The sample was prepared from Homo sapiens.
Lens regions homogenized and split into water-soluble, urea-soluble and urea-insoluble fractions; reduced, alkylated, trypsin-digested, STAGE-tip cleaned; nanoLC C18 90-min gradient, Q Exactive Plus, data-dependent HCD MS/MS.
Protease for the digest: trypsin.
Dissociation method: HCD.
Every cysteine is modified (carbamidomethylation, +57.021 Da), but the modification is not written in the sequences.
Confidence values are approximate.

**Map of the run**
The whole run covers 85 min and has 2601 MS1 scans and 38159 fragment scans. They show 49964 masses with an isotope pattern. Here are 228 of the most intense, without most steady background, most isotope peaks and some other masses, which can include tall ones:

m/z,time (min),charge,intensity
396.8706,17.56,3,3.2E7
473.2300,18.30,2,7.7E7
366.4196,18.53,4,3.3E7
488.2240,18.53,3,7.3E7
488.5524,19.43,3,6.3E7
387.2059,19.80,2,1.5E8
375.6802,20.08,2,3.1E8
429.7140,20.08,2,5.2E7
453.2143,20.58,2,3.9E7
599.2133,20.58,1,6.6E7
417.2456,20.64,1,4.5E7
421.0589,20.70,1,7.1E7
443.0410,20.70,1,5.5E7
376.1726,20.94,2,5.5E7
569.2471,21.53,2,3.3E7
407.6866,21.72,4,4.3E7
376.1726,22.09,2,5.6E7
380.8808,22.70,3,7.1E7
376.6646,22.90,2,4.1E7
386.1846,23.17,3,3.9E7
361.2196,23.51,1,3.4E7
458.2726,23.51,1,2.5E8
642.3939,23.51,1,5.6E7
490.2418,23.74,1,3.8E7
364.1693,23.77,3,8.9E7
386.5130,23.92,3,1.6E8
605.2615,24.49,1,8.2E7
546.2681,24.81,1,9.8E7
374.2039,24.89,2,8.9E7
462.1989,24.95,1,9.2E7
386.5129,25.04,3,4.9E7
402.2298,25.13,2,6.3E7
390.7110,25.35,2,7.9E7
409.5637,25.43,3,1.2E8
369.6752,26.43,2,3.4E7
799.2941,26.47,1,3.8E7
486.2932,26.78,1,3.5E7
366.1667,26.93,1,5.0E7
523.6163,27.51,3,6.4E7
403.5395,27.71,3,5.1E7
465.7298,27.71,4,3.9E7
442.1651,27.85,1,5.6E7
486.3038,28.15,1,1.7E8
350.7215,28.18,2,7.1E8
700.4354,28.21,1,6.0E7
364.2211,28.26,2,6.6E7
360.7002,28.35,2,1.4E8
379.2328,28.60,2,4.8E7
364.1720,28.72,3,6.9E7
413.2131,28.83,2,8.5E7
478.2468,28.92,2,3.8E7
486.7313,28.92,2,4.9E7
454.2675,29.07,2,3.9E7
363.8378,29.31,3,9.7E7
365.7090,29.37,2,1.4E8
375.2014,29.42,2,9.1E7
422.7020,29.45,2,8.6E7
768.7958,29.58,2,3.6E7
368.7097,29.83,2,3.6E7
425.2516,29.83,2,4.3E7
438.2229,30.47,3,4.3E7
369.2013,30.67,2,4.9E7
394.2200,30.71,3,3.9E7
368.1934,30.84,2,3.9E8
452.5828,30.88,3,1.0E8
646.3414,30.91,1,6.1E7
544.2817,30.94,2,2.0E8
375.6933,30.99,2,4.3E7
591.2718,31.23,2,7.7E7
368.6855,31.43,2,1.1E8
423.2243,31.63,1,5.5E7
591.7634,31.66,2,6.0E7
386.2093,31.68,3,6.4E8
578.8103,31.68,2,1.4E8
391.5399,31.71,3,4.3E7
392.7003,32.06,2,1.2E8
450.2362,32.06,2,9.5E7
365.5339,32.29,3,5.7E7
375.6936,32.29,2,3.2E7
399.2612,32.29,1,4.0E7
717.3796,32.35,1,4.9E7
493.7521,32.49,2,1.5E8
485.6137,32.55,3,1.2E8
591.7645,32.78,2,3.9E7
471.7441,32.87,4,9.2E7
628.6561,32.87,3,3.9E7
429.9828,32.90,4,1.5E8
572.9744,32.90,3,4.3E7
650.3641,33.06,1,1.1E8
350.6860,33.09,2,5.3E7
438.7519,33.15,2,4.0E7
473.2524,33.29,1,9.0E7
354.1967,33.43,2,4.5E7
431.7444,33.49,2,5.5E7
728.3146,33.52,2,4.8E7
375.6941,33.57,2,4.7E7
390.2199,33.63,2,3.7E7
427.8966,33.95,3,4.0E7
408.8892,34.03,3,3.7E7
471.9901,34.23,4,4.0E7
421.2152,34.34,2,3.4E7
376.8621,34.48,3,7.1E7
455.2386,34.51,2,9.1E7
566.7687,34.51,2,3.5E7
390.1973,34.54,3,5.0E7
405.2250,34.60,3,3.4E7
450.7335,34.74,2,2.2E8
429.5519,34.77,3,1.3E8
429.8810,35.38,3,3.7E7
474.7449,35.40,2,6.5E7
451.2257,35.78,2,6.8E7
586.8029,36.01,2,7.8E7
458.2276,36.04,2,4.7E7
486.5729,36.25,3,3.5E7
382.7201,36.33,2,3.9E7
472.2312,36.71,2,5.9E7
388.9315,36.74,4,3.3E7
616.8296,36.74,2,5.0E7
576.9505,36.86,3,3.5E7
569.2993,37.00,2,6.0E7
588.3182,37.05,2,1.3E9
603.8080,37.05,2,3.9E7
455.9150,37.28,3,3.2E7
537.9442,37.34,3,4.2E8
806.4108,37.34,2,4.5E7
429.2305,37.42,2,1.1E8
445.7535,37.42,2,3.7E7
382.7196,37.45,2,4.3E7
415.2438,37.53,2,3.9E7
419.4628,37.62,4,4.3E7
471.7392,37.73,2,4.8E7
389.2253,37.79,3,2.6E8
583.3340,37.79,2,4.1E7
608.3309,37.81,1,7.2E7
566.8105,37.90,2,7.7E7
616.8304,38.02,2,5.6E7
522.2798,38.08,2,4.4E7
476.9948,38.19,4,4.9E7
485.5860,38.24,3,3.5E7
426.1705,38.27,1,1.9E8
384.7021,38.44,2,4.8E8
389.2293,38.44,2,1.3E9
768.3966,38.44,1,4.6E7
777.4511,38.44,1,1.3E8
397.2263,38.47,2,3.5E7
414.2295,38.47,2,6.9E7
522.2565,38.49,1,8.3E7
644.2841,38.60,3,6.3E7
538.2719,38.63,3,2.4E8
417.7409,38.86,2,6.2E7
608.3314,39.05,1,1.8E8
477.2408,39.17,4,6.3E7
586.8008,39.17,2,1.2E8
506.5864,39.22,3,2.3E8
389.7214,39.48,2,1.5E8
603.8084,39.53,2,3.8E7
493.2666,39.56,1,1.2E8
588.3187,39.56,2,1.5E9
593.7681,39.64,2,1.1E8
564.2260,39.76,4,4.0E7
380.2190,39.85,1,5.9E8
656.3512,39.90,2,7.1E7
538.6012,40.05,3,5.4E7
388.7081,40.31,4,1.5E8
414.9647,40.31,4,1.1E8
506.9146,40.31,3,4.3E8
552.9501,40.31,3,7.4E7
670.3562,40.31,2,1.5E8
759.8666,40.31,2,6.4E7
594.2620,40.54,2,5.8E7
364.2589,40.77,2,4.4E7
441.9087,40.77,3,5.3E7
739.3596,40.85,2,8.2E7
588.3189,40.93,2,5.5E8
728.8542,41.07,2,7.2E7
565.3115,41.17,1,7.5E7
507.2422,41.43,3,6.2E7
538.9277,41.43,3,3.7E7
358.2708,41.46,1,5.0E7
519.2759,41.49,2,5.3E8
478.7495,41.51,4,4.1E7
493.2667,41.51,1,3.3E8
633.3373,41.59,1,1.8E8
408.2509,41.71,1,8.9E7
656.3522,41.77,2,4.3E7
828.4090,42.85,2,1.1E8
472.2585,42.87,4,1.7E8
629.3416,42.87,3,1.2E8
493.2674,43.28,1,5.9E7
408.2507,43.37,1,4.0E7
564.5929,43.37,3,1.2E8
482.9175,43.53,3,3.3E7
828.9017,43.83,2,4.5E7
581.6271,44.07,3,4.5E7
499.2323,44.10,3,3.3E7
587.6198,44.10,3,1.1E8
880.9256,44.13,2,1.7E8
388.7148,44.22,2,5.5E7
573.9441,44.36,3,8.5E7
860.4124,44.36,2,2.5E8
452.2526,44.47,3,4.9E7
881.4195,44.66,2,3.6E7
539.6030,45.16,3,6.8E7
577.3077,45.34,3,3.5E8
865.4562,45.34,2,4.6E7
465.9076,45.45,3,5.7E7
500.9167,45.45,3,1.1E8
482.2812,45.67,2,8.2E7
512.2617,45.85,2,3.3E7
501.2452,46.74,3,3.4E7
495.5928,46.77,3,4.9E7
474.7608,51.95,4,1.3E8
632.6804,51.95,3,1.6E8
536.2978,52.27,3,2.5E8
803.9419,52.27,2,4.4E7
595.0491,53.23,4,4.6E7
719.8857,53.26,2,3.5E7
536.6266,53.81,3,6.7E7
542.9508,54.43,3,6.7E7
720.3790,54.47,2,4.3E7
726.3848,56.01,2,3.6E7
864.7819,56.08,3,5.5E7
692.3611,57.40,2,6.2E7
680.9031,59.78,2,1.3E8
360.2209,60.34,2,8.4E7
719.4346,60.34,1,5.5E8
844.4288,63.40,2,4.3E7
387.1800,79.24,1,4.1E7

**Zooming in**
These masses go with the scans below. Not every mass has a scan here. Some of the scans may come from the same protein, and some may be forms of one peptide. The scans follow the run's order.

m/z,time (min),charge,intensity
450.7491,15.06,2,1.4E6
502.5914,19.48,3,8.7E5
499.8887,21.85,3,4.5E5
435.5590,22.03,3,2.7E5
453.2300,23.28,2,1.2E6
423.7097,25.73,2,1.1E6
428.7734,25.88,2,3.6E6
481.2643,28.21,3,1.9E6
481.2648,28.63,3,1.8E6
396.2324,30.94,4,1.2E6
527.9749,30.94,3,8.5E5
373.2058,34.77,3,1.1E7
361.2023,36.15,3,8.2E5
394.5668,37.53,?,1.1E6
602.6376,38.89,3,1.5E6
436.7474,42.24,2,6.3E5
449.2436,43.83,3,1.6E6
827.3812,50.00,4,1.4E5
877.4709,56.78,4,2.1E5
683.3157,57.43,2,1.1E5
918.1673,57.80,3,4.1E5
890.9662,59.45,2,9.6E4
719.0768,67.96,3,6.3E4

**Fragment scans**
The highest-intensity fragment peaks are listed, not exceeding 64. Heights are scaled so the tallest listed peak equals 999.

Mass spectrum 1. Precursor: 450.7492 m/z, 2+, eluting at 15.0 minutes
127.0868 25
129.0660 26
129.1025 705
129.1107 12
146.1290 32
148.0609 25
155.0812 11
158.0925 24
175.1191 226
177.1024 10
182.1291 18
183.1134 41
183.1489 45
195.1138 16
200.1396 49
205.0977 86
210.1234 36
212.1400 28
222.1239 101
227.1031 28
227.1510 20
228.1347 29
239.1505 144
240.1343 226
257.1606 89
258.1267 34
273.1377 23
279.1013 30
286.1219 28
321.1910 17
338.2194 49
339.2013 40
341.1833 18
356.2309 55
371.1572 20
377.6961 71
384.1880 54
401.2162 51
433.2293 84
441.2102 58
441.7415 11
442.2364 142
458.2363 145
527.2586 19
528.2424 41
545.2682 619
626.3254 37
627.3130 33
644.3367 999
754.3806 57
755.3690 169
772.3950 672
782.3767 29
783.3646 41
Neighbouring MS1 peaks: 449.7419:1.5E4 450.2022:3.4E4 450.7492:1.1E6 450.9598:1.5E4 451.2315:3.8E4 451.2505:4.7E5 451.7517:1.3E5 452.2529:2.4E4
Proposed sequence: KQVSGPER [0.99]
Fragment matches: 127.0868 (int(GP-CO)); 155.0812 (int(GP)); 158.0925 (y1-NH3); 175.1191 (y1); 200.1396 (int(QV-CO)); 227.1031 (int(PE)); 228.1347 (int(QV)); 239.1505 (b2-H2O); 240.1343 (b2-NH3); 257.1606 (b2); 273.1377 (y5^2); 338.2194 (b3-H2O); 339.2013 (b3-NH3); 341.1833 (int(VSGP)); 356.2309 (b3); 371.1572 (int(SGPE)); 377.6961 (y7-H2O^2); 384.1880 (y3-NH3); 401.2162 (y3); 441.2102 (y4-NH3); 441.7415 (parent-H2O^2); 442.2364 (parent-NH3^2); 458.2363 (y4); 527.2586 (y5-H2O); 528.2424 (y5-NH3); 545.2682 (y5); 626.3254 (y6-H2O); 627.3130 (y6-NH3); 644.3367 (y6); 754.3806 (y7-H2O); 755.3690 (y7-NH3); 772.3950 (y7)

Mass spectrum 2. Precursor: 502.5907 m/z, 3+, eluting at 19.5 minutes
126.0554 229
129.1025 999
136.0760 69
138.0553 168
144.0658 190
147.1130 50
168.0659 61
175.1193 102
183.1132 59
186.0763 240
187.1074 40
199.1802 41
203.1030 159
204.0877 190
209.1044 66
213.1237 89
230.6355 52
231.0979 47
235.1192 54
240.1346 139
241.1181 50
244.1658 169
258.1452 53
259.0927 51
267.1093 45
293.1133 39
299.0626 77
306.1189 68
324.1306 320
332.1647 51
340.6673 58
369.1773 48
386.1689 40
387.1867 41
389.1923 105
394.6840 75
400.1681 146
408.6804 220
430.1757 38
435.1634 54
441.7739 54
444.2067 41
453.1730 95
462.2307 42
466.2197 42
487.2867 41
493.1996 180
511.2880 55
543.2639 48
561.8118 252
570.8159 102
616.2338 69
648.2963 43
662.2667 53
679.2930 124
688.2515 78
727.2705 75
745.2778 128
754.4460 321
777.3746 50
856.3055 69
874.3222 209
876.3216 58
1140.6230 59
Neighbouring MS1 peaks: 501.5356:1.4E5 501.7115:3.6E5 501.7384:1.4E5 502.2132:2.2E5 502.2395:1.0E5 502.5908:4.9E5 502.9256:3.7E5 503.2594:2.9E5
Proposed sequence: EEKPAVT(O-HexNAc1Hex1)AAPK [0.90]
Fragment matches: 129.1025 (y1-H2O); 138.0553 (oxonium HexNAc fragment); 144.0658 (oxonium HexNAc fragment); 147.1130 (y1); 168.0659 (oxonium HexNAc-2H2O); 186.0763 (oxonium HexNAc-H2O); 204.0877 (oxonium HexNAc); 231.0979 (a2); 240.1346 (int(AAP)); 244.1658 (y2); 259.0927 (b2); 369.1773 (b3-H2O); 387.1867 (b3); 441.7739 (y9^2); 487.2867 (y5); 511.2880 (int(PAVTAA)); 570.8159 (Y0^2); 754.4460 (y8); 1140.6230 (Y0)

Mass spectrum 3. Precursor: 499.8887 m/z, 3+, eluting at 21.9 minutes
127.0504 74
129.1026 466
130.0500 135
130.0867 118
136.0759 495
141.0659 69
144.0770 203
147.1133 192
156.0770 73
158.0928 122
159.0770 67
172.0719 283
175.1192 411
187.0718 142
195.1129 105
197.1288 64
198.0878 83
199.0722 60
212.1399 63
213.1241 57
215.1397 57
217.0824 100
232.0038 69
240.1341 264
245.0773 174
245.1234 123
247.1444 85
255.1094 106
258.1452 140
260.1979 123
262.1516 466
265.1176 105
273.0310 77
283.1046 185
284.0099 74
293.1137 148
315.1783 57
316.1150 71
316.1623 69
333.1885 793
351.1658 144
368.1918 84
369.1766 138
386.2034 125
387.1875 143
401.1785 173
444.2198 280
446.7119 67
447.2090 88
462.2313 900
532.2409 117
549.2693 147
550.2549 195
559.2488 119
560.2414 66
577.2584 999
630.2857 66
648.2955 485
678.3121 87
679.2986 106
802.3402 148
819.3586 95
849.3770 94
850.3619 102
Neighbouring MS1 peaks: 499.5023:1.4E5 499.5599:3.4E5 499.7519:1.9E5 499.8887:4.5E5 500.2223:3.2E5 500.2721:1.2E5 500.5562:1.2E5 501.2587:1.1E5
Proposed sequence: DASSDTELDKCEK [0.25]; EQ(deam)LMGHSEWDHK [0.15]
Fragment matches (best match): 129.1026 (y1-H2O); 130.0867 (y1-NH3); 147.1133 (y1); 159.0770 (a2); 187.0718 (b2); 258.1452 (y2-H2O); 679.2986 (y5)

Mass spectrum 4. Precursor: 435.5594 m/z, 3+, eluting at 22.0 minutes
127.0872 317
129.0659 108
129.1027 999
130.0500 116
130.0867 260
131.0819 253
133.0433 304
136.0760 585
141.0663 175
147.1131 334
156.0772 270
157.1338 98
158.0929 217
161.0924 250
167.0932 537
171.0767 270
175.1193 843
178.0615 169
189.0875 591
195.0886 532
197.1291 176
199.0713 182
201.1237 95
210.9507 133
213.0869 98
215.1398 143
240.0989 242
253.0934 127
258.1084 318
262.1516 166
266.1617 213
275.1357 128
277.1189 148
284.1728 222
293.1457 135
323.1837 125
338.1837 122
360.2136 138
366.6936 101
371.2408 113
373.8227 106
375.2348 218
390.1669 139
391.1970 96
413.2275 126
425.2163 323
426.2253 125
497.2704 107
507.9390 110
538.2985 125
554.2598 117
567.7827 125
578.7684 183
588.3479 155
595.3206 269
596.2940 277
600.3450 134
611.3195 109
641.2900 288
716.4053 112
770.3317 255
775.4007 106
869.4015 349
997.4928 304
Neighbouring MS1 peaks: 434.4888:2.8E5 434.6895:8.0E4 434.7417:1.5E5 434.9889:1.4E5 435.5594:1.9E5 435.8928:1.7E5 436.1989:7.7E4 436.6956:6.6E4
Proposed sequence: IGHKVESESYR [0.99]
Fragment matches: 136.0760 (immonium Y); 158.0929 (y1-NH3); 175.1193 (y1); 323.1837 (int(GHK)); 338.1837 (y2); 425.2163 (y3); 554.2598 (y4); 567.7827 (y9^2); 596.2940 (y10^2); 641.2900 (y5); 770.3317 (y6); 869.4015 (y7); 997.4928 (y8)

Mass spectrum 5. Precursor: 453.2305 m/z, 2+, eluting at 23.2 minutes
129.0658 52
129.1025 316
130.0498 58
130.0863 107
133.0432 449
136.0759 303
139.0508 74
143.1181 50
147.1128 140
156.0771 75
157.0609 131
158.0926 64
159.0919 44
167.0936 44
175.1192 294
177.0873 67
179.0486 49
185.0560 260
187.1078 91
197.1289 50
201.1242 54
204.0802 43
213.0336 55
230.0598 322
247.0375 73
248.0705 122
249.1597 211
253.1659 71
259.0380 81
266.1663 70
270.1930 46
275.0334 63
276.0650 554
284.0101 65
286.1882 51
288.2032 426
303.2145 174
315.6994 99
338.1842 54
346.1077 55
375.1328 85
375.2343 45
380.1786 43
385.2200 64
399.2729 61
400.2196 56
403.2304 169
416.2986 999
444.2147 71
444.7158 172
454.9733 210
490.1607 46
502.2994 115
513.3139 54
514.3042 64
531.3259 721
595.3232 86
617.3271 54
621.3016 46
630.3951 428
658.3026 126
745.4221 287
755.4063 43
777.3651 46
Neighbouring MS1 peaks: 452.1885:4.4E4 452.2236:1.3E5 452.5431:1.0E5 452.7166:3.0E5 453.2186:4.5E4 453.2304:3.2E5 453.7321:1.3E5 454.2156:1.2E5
Proposed sequence: CDVDIRK [0.99]
Fragment matches: 129.1025 (y1-H2O); 130.0863 (y1-NH3); 133.0432 (a1); 147.1128 (y1); 248.0705 (a2); 266.1663 (y4^2); 270.1930 (int(IR)); 276.0650 (b2); 286.1882 (y2-NH3); 303.2145 (y2); 315.6994 (y5^2); 375.1328 (b3); 380.1786 (b6^2); 385.2200 (int(DIR)); 399.2729 (y3-NH3); 416.2986 (y3); 444.7158 (parent-NH3^2); 490.1607 (b4); 513.3139 (y4-H2O); 514.3042 (y4-NH3); 531.3259 (y4); 630.3951 (y5); 745.4221 (y6)

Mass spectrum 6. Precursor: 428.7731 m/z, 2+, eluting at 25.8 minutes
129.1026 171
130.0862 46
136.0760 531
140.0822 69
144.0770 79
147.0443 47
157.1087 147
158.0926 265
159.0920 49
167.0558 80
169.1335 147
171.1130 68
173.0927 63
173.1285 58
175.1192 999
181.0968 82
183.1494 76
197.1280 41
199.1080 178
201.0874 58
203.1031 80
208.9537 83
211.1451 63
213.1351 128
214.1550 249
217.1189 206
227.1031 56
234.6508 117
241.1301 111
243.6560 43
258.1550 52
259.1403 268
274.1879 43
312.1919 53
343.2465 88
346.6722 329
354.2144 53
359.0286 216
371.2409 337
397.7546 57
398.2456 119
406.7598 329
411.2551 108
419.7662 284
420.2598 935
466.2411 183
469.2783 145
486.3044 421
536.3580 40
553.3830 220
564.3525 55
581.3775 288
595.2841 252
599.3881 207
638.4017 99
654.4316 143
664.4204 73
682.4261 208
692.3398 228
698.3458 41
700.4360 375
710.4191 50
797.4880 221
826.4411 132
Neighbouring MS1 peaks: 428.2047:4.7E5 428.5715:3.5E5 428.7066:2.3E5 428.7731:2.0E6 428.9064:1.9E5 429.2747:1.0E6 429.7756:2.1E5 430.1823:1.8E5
Proposed sequence: RTLPLTR [0.55]; RTPLLTR [0.15]
Fragment matches (best match): 157.1087 (y1-H2O); 158.0926 (y1-NH3); 175.1192 (y1); 183.1494 (int(LP-CO)); 211.1451 (int(LP)); 234.6508 (b4^2); 241.1301 (b2-NH3); 243.6560 (y4^2); 258.1550 (b2); 259.1403 (y2-NH3); 312.1919 (int(TLP)); 343.2465 (a3); 354.2144 (b3-NH3); 371.2409 (b3); 419.7662 (parent-H2O^2); 420.2598 (parent-NH3^2); 469.2783 (y4-NH3); 486.3044 (y4); 553.3830 (a5); 564.3525 (b5-NH3); 581.3775 (b5); 599.3881 (y5); 654.4316 (a6); 664.4204 (b6-H2O); 682.4261 (b6); 700.4360 (y6)

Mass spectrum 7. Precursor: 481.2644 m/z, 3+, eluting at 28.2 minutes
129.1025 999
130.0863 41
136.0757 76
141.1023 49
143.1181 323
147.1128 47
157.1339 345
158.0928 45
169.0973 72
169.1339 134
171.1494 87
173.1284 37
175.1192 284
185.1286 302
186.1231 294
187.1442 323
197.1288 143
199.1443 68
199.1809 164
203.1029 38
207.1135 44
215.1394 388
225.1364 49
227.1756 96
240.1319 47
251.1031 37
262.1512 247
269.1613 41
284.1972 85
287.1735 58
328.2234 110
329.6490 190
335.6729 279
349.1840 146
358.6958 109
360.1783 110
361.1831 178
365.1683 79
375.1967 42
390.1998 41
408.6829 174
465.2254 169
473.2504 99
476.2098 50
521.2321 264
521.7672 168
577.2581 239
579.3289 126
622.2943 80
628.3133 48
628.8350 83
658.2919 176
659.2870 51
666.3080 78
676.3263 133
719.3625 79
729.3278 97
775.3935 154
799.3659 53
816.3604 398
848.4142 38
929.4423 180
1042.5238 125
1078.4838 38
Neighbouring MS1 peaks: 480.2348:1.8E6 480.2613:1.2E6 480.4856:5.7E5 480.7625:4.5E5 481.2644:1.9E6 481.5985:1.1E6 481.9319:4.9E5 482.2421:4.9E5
Proposed sequence: GKTILISAHGN(deam)SSR [0.98]
Fragment matches: 158.0928 (y1-NH3); 169.0973 (b2-NH3); 175.1192 (y1); 186.1231 (b2); 262.1512 (y2); 269.1613 (b3-H2O); 287.1735 (b3); 328.2234 (int(TIL)); 329.6490 (y6^2); 349.1840 (y3); 365.1683 (y7^2); 408.6829 (y8^2); 465.2254 (y9^2); 521.2321 (y5); 521.7672 (y10^2); 628.8350 (y12^2); 658.2919 (y6); 729.3278 (y7); 816.3604 (y8); 929.4423 (y9); 1042.5238 (y10)

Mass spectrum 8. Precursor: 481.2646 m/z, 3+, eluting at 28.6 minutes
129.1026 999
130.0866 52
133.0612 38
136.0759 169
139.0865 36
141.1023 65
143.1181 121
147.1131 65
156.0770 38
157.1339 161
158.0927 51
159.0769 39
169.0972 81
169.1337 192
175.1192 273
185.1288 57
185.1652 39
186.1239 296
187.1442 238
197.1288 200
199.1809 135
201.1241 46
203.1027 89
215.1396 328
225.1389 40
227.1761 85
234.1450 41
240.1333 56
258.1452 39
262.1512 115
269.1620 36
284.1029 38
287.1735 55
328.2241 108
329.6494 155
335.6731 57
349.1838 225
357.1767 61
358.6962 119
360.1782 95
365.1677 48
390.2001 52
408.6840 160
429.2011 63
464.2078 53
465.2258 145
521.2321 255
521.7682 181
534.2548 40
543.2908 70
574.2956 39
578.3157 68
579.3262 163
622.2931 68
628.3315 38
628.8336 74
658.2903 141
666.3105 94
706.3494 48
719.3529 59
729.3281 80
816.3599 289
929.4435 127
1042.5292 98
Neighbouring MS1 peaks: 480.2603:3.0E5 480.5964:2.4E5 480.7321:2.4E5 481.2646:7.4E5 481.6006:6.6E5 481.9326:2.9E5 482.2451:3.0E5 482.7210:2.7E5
The same precursor as scan 7 and at about the same time. Recurring here: scan 7's y7^2, y8, y8^2, y9, y9^2, y10, y10^2 and y12^2.
Proposed sequence: GKTILISAHGN(deam)SSR [0.99]
Fragment matches: 158.0927 (y1-NH3); 169.0972 (b2-NH3); 175.1192 (y1); 186.1239 (b2); 262.1512 (y2); 269.1620 (b3-H2O); 287.1735 (b3); 328.2241 (int(TIL)); 329.6494 (y6^2); 349.1838 (y3); 365.1677 (y7^2); 408.6840 (y8^2); 464.2078 (y4); 465.2258 (y9^2); 521.2321 (y5); 521.7682 (y10^2); 578.3157 (y11^2); 628.8336 (y12^2); 658.2903 (y6); 729.3281 (y7); 816.3599 (y8); 929.4435 (y9); 1042.5292 (y10)

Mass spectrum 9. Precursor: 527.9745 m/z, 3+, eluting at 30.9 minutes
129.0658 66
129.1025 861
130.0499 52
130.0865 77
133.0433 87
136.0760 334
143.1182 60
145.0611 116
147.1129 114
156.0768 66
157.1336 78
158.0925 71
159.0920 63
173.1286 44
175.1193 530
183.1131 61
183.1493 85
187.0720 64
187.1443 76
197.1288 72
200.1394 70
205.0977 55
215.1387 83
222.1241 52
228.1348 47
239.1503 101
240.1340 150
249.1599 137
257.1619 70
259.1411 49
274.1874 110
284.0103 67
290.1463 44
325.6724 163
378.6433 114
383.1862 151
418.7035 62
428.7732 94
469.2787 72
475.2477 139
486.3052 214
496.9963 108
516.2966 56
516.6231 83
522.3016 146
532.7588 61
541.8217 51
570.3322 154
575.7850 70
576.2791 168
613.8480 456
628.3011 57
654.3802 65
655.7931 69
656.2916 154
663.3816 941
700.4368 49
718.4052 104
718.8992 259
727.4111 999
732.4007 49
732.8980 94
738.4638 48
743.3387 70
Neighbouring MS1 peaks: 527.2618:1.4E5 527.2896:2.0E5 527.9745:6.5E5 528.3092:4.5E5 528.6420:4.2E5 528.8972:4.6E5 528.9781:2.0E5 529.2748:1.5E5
Relative to scan 1, this peptide measures about 681.42 Da heavier. Shared peaks include that scan's b2 and y1. Shifted by that mass, divided by the ion's charge: scan 1's y5^2 to 613.8480 (y11^2 here).
Proposed sequence: KQVSGPERTIPITR [0.99]
Fragment matches: 145.0611 (int(SG)); 158.0925 (y1-NH3); 175.1193 (y1); 187.1443 (int(TI-CO)); 197.1288 (int(TI-H2O)); 200.1394 (int(QV-CO)); 215.1387 (int(TI)); 228.1348 (int(QV)); 239.1503 (b2-H2O); 240.1340 (b2-NH3); 257.1619 (b2); 259.1411 (y2-NH3); 428.7732 (y7^2); 469.2787 (y4-NH3); 486.3052 (y4); 522.3016 (parent-NH3^3); 541.8217 (y9^2); 570.3322 (y10^2); 613.8480 (y11^2); 654.3802 (y12-H2O^2); 663.3816 (y12^2); 700.4368 (y6); 718.4052 (y13-H2O^2); 718.8992 (y13-NH3^2); 727.4111 (y13^2)

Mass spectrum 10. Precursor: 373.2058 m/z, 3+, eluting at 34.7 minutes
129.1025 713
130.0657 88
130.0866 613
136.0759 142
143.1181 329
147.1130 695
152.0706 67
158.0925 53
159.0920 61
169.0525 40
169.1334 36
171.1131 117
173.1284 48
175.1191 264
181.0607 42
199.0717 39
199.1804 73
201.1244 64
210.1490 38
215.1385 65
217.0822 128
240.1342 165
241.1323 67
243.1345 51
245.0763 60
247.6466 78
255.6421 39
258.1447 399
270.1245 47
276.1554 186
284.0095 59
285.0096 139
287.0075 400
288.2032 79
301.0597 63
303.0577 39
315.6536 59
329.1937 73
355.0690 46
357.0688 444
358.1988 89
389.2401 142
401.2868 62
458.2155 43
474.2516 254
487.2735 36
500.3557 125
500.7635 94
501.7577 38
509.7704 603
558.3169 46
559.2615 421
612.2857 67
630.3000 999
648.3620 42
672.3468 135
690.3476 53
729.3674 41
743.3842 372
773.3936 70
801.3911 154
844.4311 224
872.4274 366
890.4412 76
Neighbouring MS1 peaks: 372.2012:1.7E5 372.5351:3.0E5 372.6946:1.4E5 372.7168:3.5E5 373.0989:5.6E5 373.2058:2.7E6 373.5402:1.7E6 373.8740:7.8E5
Proposed sequence: VATRWDIQ(deam)K [0.99]
Fragment matches: 129.1025 (y1-H2O); 130.0866 (y1-NH3); 143.1181 (a2); 147.1130 (y1); 159.0920 (immonium W); 171.1131 (b2); 258.1447 (y2-H2O); 276.1554 (y2); 329.1937 (int(ATR)); 389.2401 (y3); 458.2155 (int(RWD)); 474.2516 (y7^2); 500.7635 (y8-H2O^2); 509.7704 (y8^2); 559.2615 (int(TRWD)); 690.3476 (y5); 729.3674 (b6)

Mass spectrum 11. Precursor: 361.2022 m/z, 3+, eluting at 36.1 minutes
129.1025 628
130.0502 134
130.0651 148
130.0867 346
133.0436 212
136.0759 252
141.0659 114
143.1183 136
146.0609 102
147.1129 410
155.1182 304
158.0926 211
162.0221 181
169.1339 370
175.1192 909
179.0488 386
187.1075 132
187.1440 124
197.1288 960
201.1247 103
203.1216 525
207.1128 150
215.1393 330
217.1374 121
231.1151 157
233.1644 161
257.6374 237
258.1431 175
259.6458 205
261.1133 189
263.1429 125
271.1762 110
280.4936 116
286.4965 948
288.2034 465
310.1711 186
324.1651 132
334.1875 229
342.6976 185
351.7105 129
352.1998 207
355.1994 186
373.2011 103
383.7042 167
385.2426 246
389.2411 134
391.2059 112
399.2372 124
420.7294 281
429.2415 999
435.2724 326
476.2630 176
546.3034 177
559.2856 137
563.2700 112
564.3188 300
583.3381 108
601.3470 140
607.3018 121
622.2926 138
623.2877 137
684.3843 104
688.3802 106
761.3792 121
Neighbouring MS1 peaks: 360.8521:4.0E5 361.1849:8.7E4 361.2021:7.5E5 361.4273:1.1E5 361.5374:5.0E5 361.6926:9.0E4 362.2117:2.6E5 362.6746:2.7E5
Proposed sequence: (pyro)-QLHREFLR [0.99]
Fragment matches: 158.0926 (y1-NH3); 175.1192 (y1); 197.1288 (a2); 207.1128 (b2-H2O); 259.6458 (b4^2); 271.1762 (y2-NH3); 286.4965 (y6^3); 288.2034 (y2); 324.1651 (b5^2); 334.1875 (a3); 351.7105 (y5-H2O^2); 352.1998 (y5-NH3^2); 355.1994 (parent-H2O^3); 420.7294 (y6-NH3^2); 429.2415 (y6^2); 435.2724 (y3); 546.3034 (y4-H2O); 564.3188 (y4)

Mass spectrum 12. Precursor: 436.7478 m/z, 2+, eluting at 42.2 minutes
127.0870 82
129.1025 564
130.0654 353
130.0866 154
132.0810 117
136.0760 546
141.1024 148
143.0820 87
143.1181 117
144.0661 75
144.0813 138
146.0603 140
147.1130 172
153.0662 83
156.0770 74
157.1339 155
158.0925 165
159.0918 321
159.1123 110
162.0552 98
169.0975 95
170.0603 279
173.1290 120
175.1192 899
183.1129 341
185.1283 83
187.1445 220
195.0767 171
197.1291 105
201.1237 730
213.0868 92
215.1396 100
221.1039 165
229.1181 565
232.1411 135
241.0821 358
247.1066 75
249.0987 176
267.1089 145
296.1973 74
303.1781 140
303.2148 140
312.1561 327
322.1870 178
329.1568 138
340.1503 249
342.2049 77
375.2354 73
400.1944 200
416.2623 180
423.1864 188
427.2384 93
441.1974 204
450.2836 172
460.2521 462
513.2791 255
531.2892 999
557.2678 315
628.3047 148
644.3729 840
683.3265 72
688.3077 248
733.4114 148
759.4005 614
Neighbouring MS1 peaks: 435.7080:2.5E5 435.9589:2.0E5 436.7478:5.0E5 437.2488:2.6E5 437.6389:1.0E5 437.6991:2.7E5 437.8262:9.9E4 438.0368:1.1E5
Proposed sequence: LDLAGRDL [0.98]
Fragment matches: 201.1237 (a2); 229.1181 (b2); 329.1568 (int(GRD)); 342.2049 (b3); 400.1944 (int(AGRD)); 460.2521 (y4); 513.2791 (y5-H2O); 531.2892 (y5); 644.3729 (y6); 759.4005 (y7)

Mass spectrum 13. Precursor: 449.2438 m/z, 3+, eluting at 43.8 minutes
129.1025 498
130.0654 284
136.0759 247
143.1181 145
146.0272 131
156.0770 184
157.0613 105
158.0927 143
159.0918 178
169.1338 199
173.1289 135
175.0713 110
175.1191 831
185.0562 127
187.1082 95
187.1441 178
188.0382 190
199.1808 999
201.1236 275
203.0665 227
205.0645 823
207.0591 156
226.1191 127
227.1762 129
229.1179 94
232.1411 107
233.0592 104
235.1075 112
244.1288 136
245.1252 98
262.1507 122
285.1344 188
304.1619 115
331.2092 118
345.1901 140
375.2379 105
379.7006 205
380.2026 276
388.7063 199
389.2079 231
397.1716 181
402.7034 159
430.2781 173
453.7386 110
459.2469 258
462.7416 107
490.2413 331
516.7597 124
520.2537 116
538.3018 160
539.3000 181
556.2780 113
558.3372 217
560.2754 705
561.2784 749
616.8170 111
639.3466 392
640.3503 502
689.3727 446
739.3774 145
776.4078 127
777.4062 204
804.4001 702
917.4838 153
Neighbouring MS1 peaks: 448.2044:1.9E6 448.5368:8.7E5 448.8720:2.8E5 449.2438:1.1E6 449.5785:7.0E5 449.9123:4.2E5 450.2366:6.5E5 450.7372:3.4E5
Proposed sequence: LISDIN(deam)KAWER [0.99]
Fragment matches: 158.0927 (y1-NH3); 159.0918 (immonium W); 173.1289 (int(IS-CO)); 175.0713 (int(SD-CO)); 175.1191 (y1); 185.0562 (int(SD-H2O)); 199.1808 (a2); 201.1236 (int(IS)); 203.0665 (int(SD)); 227.1762 (b2); 229.1179 (int(DI)); 244.1288 (int(N(deam)K)); 304.1619 (y2); 345.1901 (y5^2); 402.7034 (y6^2); 459.2469 (y7^2); 490.2413 (y3); 516.7597 (y8^2); 560.2754 (y9^2); 561.2784 (y4); 616.8170 (y10^2); 689.3727 (y5); 804.4001 (y6); 917.4838 (y7)

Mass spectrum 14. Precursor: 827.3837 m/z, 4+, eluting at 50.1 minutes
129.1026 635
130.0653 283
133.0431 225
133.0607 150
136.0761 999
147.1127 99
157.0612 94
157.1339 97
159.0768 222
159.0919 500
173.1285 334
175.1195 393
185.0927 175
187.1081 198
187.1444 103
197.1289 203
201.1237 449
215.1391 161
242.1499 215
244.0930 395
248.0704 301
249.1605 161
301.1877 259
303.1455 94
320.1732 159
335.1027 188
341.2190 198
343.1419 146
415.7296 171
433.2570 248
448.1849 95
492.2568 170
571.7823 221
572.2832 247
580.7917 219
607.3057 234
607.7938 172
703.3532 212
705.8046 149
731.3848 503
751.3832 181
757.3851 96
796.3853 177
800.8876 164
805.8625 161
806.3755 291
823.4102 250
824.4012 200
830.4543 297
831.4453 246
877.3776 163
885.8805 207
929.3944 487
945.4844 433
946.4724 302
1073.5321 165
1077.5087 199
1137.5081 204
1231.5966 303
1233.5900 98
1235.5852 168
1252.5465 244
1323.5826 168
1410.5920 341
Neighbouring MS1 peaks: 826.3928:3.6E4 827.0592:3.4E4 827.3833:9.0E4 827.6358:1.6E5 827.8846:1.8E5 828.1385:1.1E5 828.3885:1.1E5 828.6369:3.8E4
Proposed sequence: unassigned

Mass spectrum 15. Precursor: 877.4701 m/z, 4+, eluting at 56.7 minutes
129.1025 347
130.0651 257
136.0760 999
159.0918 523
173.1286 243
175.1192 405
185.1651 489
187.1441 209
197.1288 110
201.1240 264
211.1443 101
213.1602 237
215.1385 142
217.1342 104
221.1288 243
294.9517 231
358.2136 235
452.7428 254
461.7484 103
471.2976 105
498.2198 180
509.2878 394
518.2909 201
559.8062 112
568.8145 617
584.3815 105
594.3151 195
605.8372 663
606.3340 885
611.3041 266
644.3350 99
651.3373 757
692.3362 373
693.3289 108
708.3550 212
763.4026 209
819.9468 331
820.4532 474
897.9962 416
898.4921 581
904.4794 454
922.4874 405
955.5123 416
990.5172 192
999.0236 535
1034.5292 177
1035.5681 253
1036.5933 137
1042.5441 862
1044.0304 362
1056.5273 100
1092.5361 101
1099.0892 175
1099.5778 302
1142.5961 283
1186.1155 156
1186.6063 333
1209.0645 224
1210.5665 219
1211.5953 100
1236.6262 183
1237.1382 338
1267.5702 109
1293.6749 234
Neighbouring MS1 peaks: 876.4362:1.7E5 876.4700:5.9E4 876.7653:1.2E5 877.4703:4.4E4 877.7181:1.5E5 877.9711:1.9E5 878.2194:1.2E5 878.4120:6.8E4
Proposed sequence: IPADVDPLTITSSLSSDGVLTVN(deam)GPRKQVSGPER [0.90]; IPADVDPLTITSSLSSDGVLTVNGPRKQ(deam)VSGPER [0.05]
Fragment matches (best match): 175.1192 (y1); 211.1443 (b2); 498.2198 (int(PADVD)); 568.8145 (y10-NH3^2); 605.8372 (y11^2); 606.3340 (y11^2+i); 611.3041 (b6); 644.3350 (y6); 708.3550 (b7); 763.4026 (y14^2); 819.9468 (y15^2); 820.4532 (y15^2+i); 897.9962 (y17^2); 898.4921 (y17^2+i); 904.4794 (b9-H2O); 922.4874 (b9); 955.5123 (y18^2); 990.5172 (y19-NH3^2); 999.0236 (y19^2); 1035.5681 (b10); 1042.5441 (y20^2); 1099.0892 (y21^2); 1099.5778 (y32^3); 1142.5961 (y22^2); 1186.1155 (y23^2); 1236.6262 (y24^2); 1237.1382 (y24^2+i)

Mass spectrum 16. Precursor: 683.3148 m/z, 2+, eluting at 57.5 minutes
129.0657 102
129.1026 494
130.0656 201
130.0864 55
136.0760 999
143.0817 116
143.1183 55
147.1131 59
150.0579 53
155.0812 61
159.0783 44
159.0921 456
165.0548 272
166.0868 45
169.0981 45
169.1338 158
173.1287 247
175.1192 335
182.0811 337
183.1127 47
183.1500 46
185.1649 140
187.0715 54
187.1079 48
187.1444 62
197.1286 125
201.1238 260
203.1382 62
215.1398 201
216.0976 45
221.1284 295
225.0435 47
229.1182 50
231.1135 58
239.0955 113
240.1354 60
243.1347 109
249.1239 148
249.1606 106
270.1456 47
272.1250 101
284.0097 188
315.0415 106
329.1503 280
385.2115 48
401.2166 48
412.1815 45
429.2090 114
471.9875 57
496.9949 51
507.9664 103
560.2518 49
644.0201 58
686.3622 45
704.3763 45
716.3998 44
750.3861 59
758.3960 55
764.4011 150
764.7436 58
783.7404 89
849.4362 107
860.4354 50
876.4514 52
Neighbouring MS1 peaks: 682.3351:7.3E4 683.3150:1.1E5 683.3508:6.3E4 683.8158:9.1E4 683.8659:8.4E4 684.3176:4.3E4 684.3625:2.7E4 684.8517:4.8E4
Proposed sequence: AGSNVMQTFTFY [0.80]
Fragment matches: 129.0657 (b2); 136.0760 (immonium Y); 182.0811 (y1); 216.0976 (b3); 329.1503 (y2); 401.2166 (a5); 412.1815 (b5-NH3); 429.2090 (b5); 560.2518 (b6)

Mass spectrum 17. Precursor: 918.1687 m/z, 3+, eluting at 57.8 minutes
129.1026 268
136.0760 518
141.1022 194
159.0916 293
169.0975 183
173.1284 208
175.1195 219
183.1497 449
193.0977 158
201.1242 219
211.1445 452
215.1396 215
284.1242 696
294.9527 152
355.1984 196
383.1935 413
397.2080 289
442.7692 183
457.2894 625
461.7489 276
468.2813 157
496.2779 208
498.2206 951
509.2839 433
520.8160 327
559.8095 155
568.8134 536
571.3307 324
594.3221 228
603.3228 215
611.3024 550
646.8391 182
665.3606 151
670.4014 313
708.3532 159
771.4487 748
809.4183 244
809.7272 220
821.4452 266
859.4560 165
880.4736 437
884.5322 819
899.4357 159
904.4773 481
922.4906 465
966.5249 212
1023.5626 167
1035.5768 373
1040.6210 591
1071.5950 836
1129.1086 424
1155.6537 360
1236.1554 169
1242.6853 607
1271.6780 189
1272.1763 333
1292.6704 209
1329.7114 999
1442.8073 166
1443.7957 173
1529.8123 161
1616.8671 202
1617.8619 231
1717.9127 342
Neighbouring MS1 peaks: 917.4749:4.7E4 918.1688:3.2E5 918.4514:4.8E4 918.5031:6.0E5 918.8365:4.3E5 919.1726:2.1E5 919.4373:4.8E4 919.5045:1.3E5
Compared with scan 15, the neutral mass is about 754.37 Da lighter. Recurring here: scan 15's b2, b6, b7, b9 and b10. Shifted by that mass, divided by the ion's charge: that scan's y15^2 to 442.7692 (y8^2 here), y17^2 to 520.8160 (y10^2 here), y20^2 to 665.3606 (y13^2 here), y24^2 to 859.4560 (y17^2 here).
Proposed sequence: IPADVDPLTITSSLSSDGVLTVNGPRK [0.80]; PIADVDPLTITSSLSSDGVLTVNGPRK [0.20]
Fragment matches (best match): 129.1026 (y1-H2O); 141.1022 (int(PA-CO)); 169.0975 (int(PA)); 173.1284 (int(SL-CO)); 183.1497 (a2); 201.1242 (int(SL)); 211.1445 (b2); 215.1396 (int(LT)); 284.1242 (int(PAD)); 383.1935 (int(PADV)); 397.2080 (b4); 442.7692 (y8^2); 457.2894 (y4); 468.2813 (a5); 496.2779 (b5); 498.2206 (int(PADVD)); 520.8160 (y10^2); 571.3307 (y5); 611.3024 (b6); 665.3606 (y13^2); 670.4014 (y6); 708.3532 (b7); 771.4487 (y7); 821.4452 (b8); 859.4560 (y17^2); 880.4736 (y26^3); 884.5322 (y8); 904.4773 (b9-H2O); 922.4906 (b9); 966.5249 (y19^2); 1035.5768 (b10); 1040.6210 (y10); 1071.5950 (y21^2); 1129.1086 (y22^2); 1155.6537 (y11); 1236.1554 (y24^2); 1242.6853 (y12); 1271.6780 (y25^2); 1272.1763 (y25^2+i); 1292.6704 (b13-H2O); 1329.7114 (y13); 1442.8073 (y14); 1616.8671 (y16); 1617.8619 (y16+i); 1717.9127 (y17)

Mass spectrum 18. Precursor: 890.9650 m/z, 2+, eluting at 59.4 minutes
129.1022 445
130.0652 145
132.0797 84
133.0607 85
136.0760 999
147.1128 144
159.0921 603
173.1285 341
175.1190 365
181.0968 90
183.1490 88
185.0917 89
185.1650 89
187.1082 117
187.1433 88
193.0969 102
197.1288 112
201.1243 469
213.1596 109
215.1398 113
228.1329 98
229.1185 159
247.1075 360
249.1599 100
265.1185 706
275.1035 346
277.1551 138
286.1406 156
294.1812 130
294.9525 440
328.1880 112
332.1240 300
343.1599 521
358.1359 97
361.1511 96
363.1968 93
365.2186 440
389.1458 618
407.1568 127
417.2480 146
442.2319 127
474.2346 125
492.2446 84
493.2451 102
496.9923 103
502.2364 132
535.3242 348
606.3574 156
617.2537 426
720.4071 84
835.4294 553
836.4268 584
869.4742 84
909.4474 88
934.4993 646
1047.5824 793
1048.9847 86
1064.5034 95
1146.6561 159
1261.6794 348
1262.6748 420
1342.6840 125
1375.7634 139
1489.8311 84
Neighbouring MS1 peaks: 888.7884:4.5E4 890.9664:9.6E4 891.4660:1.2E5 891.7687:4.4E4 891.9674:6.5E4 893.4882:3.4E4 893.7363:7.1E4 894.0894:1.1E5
Proposed sequence: EYGGLN(deam)VLVN(deam)NAAVAFK [0.80]; EYGGLN(deam)VLVNN(deam)AAVAFK [0.20]
Fragment matches (best match): 129.1022 (y1-H2O); 136.0760 (immonium Y); 147.1128 (y1); 185.1650 (int(VL-CO)); 201.1243 (int(LN(deam)-CO)); 213.1596 (int(VL)); 228.1329 (int(GGL)); 229.1185 (int(LN(deam))); 265.1185 (a2); 275.1035 (b2-H2O); 277.1551 (y2-NH3); 286.1406 (int(GLN(deam))); 294.1812 (y2); 328.1880 (int(LN(deam)V)); 332.1240 (b3-H2O); 343.1599 (int(GGLN(deam))); 365.2186 (y3); 389.1458 (b4-H2O); 407.1568 (b4); 442.2319 (int(LVN(deam)N)); 535.3242 (y5); 606.3574 (y6); 617.2537 (b6-H2O); 720.4071 (y7); 835.4294 (y8); 836.4268 (y8+i); 934.4993 (y9); 1047.5824 (y10); 1146.6561 (y11); 1261.6794 (y12); 1262.6748 (y12+i)

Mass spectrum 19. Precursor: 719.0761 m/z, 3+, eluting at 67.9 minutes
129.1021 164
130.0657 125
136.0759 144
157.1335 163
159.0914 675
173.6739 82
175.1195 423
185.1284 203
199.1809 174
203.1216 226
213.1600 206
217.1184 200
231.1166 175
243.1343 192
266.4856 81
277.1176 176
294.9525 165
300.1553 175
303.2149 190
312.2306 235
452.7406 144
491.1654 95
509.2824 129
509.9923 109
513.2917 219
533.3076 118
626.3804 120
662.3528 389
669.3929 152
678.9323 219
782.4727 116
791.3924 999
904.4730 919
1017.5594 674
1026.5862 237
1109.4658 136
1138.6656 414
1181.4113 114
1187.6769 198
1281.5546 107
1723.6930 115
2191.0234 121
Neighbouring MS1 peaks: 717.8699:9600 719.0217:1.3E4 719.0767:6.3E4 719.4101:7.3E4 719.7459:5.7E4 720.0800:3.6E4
Proposed sequence: LADLKQLWGLLIEETEKR [0.99]
Fragment matches: 157.1335 (a2); 159.0914 (immonium W); 175.1195 (y1); 185.1284 (b2); 243.1343 (int(IE)); 300.1553 (b3); 303.2149 (y2); 452.7406 (y7^2); 509.2824 (y8^2); 513.2917 (b9^2); 533.3076 (y4); 626.3804 (b11^2); 662.3528 (y5); 669.3929 (b6); 782.4727 (b7); 791.3924 (y6); 904.4730 (y7); 1017.5594 (y8); 1138.6656 (b10); 1187.6769 (y10)

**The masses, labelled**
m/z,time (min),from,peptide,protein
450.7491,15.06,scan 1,KQVSGPER,CRYAB
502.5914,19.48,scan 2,EEKPAVT(O-HexNAc1Hex1)AAPK,CRYAB
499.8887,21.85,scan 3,DASSDTELDKCEK (only a guess),-
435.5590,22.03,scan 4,IGHKVESESYR,ENOPH1
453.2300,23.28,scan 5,CDVDIRK,ACTG1 (or a close relative)
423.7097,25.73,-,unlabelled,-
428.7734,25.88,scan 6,RTLPLTR (uncertain),-
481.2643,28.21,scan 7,GKTILISAHGN(deam)SSR,BPGM
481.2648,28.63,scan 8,GKTILISAHGN(deam)SSR,BPGM
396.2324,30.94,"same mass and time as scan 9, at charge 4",KQVSGPERTIPITR,CRYAB
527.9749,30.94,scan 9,KQVSGPERTIPITR,CRYAB
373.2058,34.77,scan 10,VATRWDIQ(deam)K,BHMT (or a close relative)
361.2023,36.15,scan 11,(pyro)-QLHREFLR,BHMT
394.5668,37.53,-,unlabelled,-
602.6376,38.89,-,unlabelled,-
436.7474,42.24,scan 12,LDLAGRDL,ACTG1 (or a close relative)
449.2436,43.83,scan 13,LISDIN(deam)KAWER,SPTBN1 (or a close relative)
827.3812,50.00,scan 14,unlabelled,-
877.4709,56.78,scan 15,IPADVDPLTITSSLSSDGVLTVN(deam)GPRKQVSGPER (site uncertain),CRYAB
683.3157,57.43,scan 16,AGSNVMQTFTFY (uncertain),"BHMT, if the peptide is right"
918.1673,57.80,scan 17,IPADVDPLTITSSLSSDGVLTVNGPRK (uncertain),"CRYAB, if the peptide is right"
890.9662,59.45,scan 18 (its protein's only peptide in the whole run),EYGGLN(deam)VLVN(deam)NAAVAFK (site uncertain),CBR3 (rests on one peptide)
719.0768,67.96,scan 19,LADLKQLWGLLIEETEKR,SPTBN1

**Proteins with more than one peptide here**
- Scans 1, 2, 9 and 15: 4 peptides of Alpha-crystallin B chain (CRYAB, P02511). These scans cover residues 124-174 of its 175 residues. Scan 17 may belong here too.
- Scans 5 and 12: 2 peptides of Actin, cytoplasmic 2 (ACTG1, P63261). These scans cover residues 178-185 and 285-291 of its 375 residues. Each could also come from a close relative.
- Scans 10 and 11: 2 peptides of Betaine--homocysteine S-methyltransferase 1 (BHMT, Q93088). These scans cover residues 58-65 and 275-283 of its 406 residues. 1 of the peptides could also come from a close relative. Scan 16 may belong here too.
- Scans 13 and 19: 2 peptides of Spectrin beta chain, non-erythrocytic 1 (SPTBN1, Q01082). These scans cover residues 388-398 and 1567-1584 of its 2364 residues. 1 of the peptides could also come from a close relative.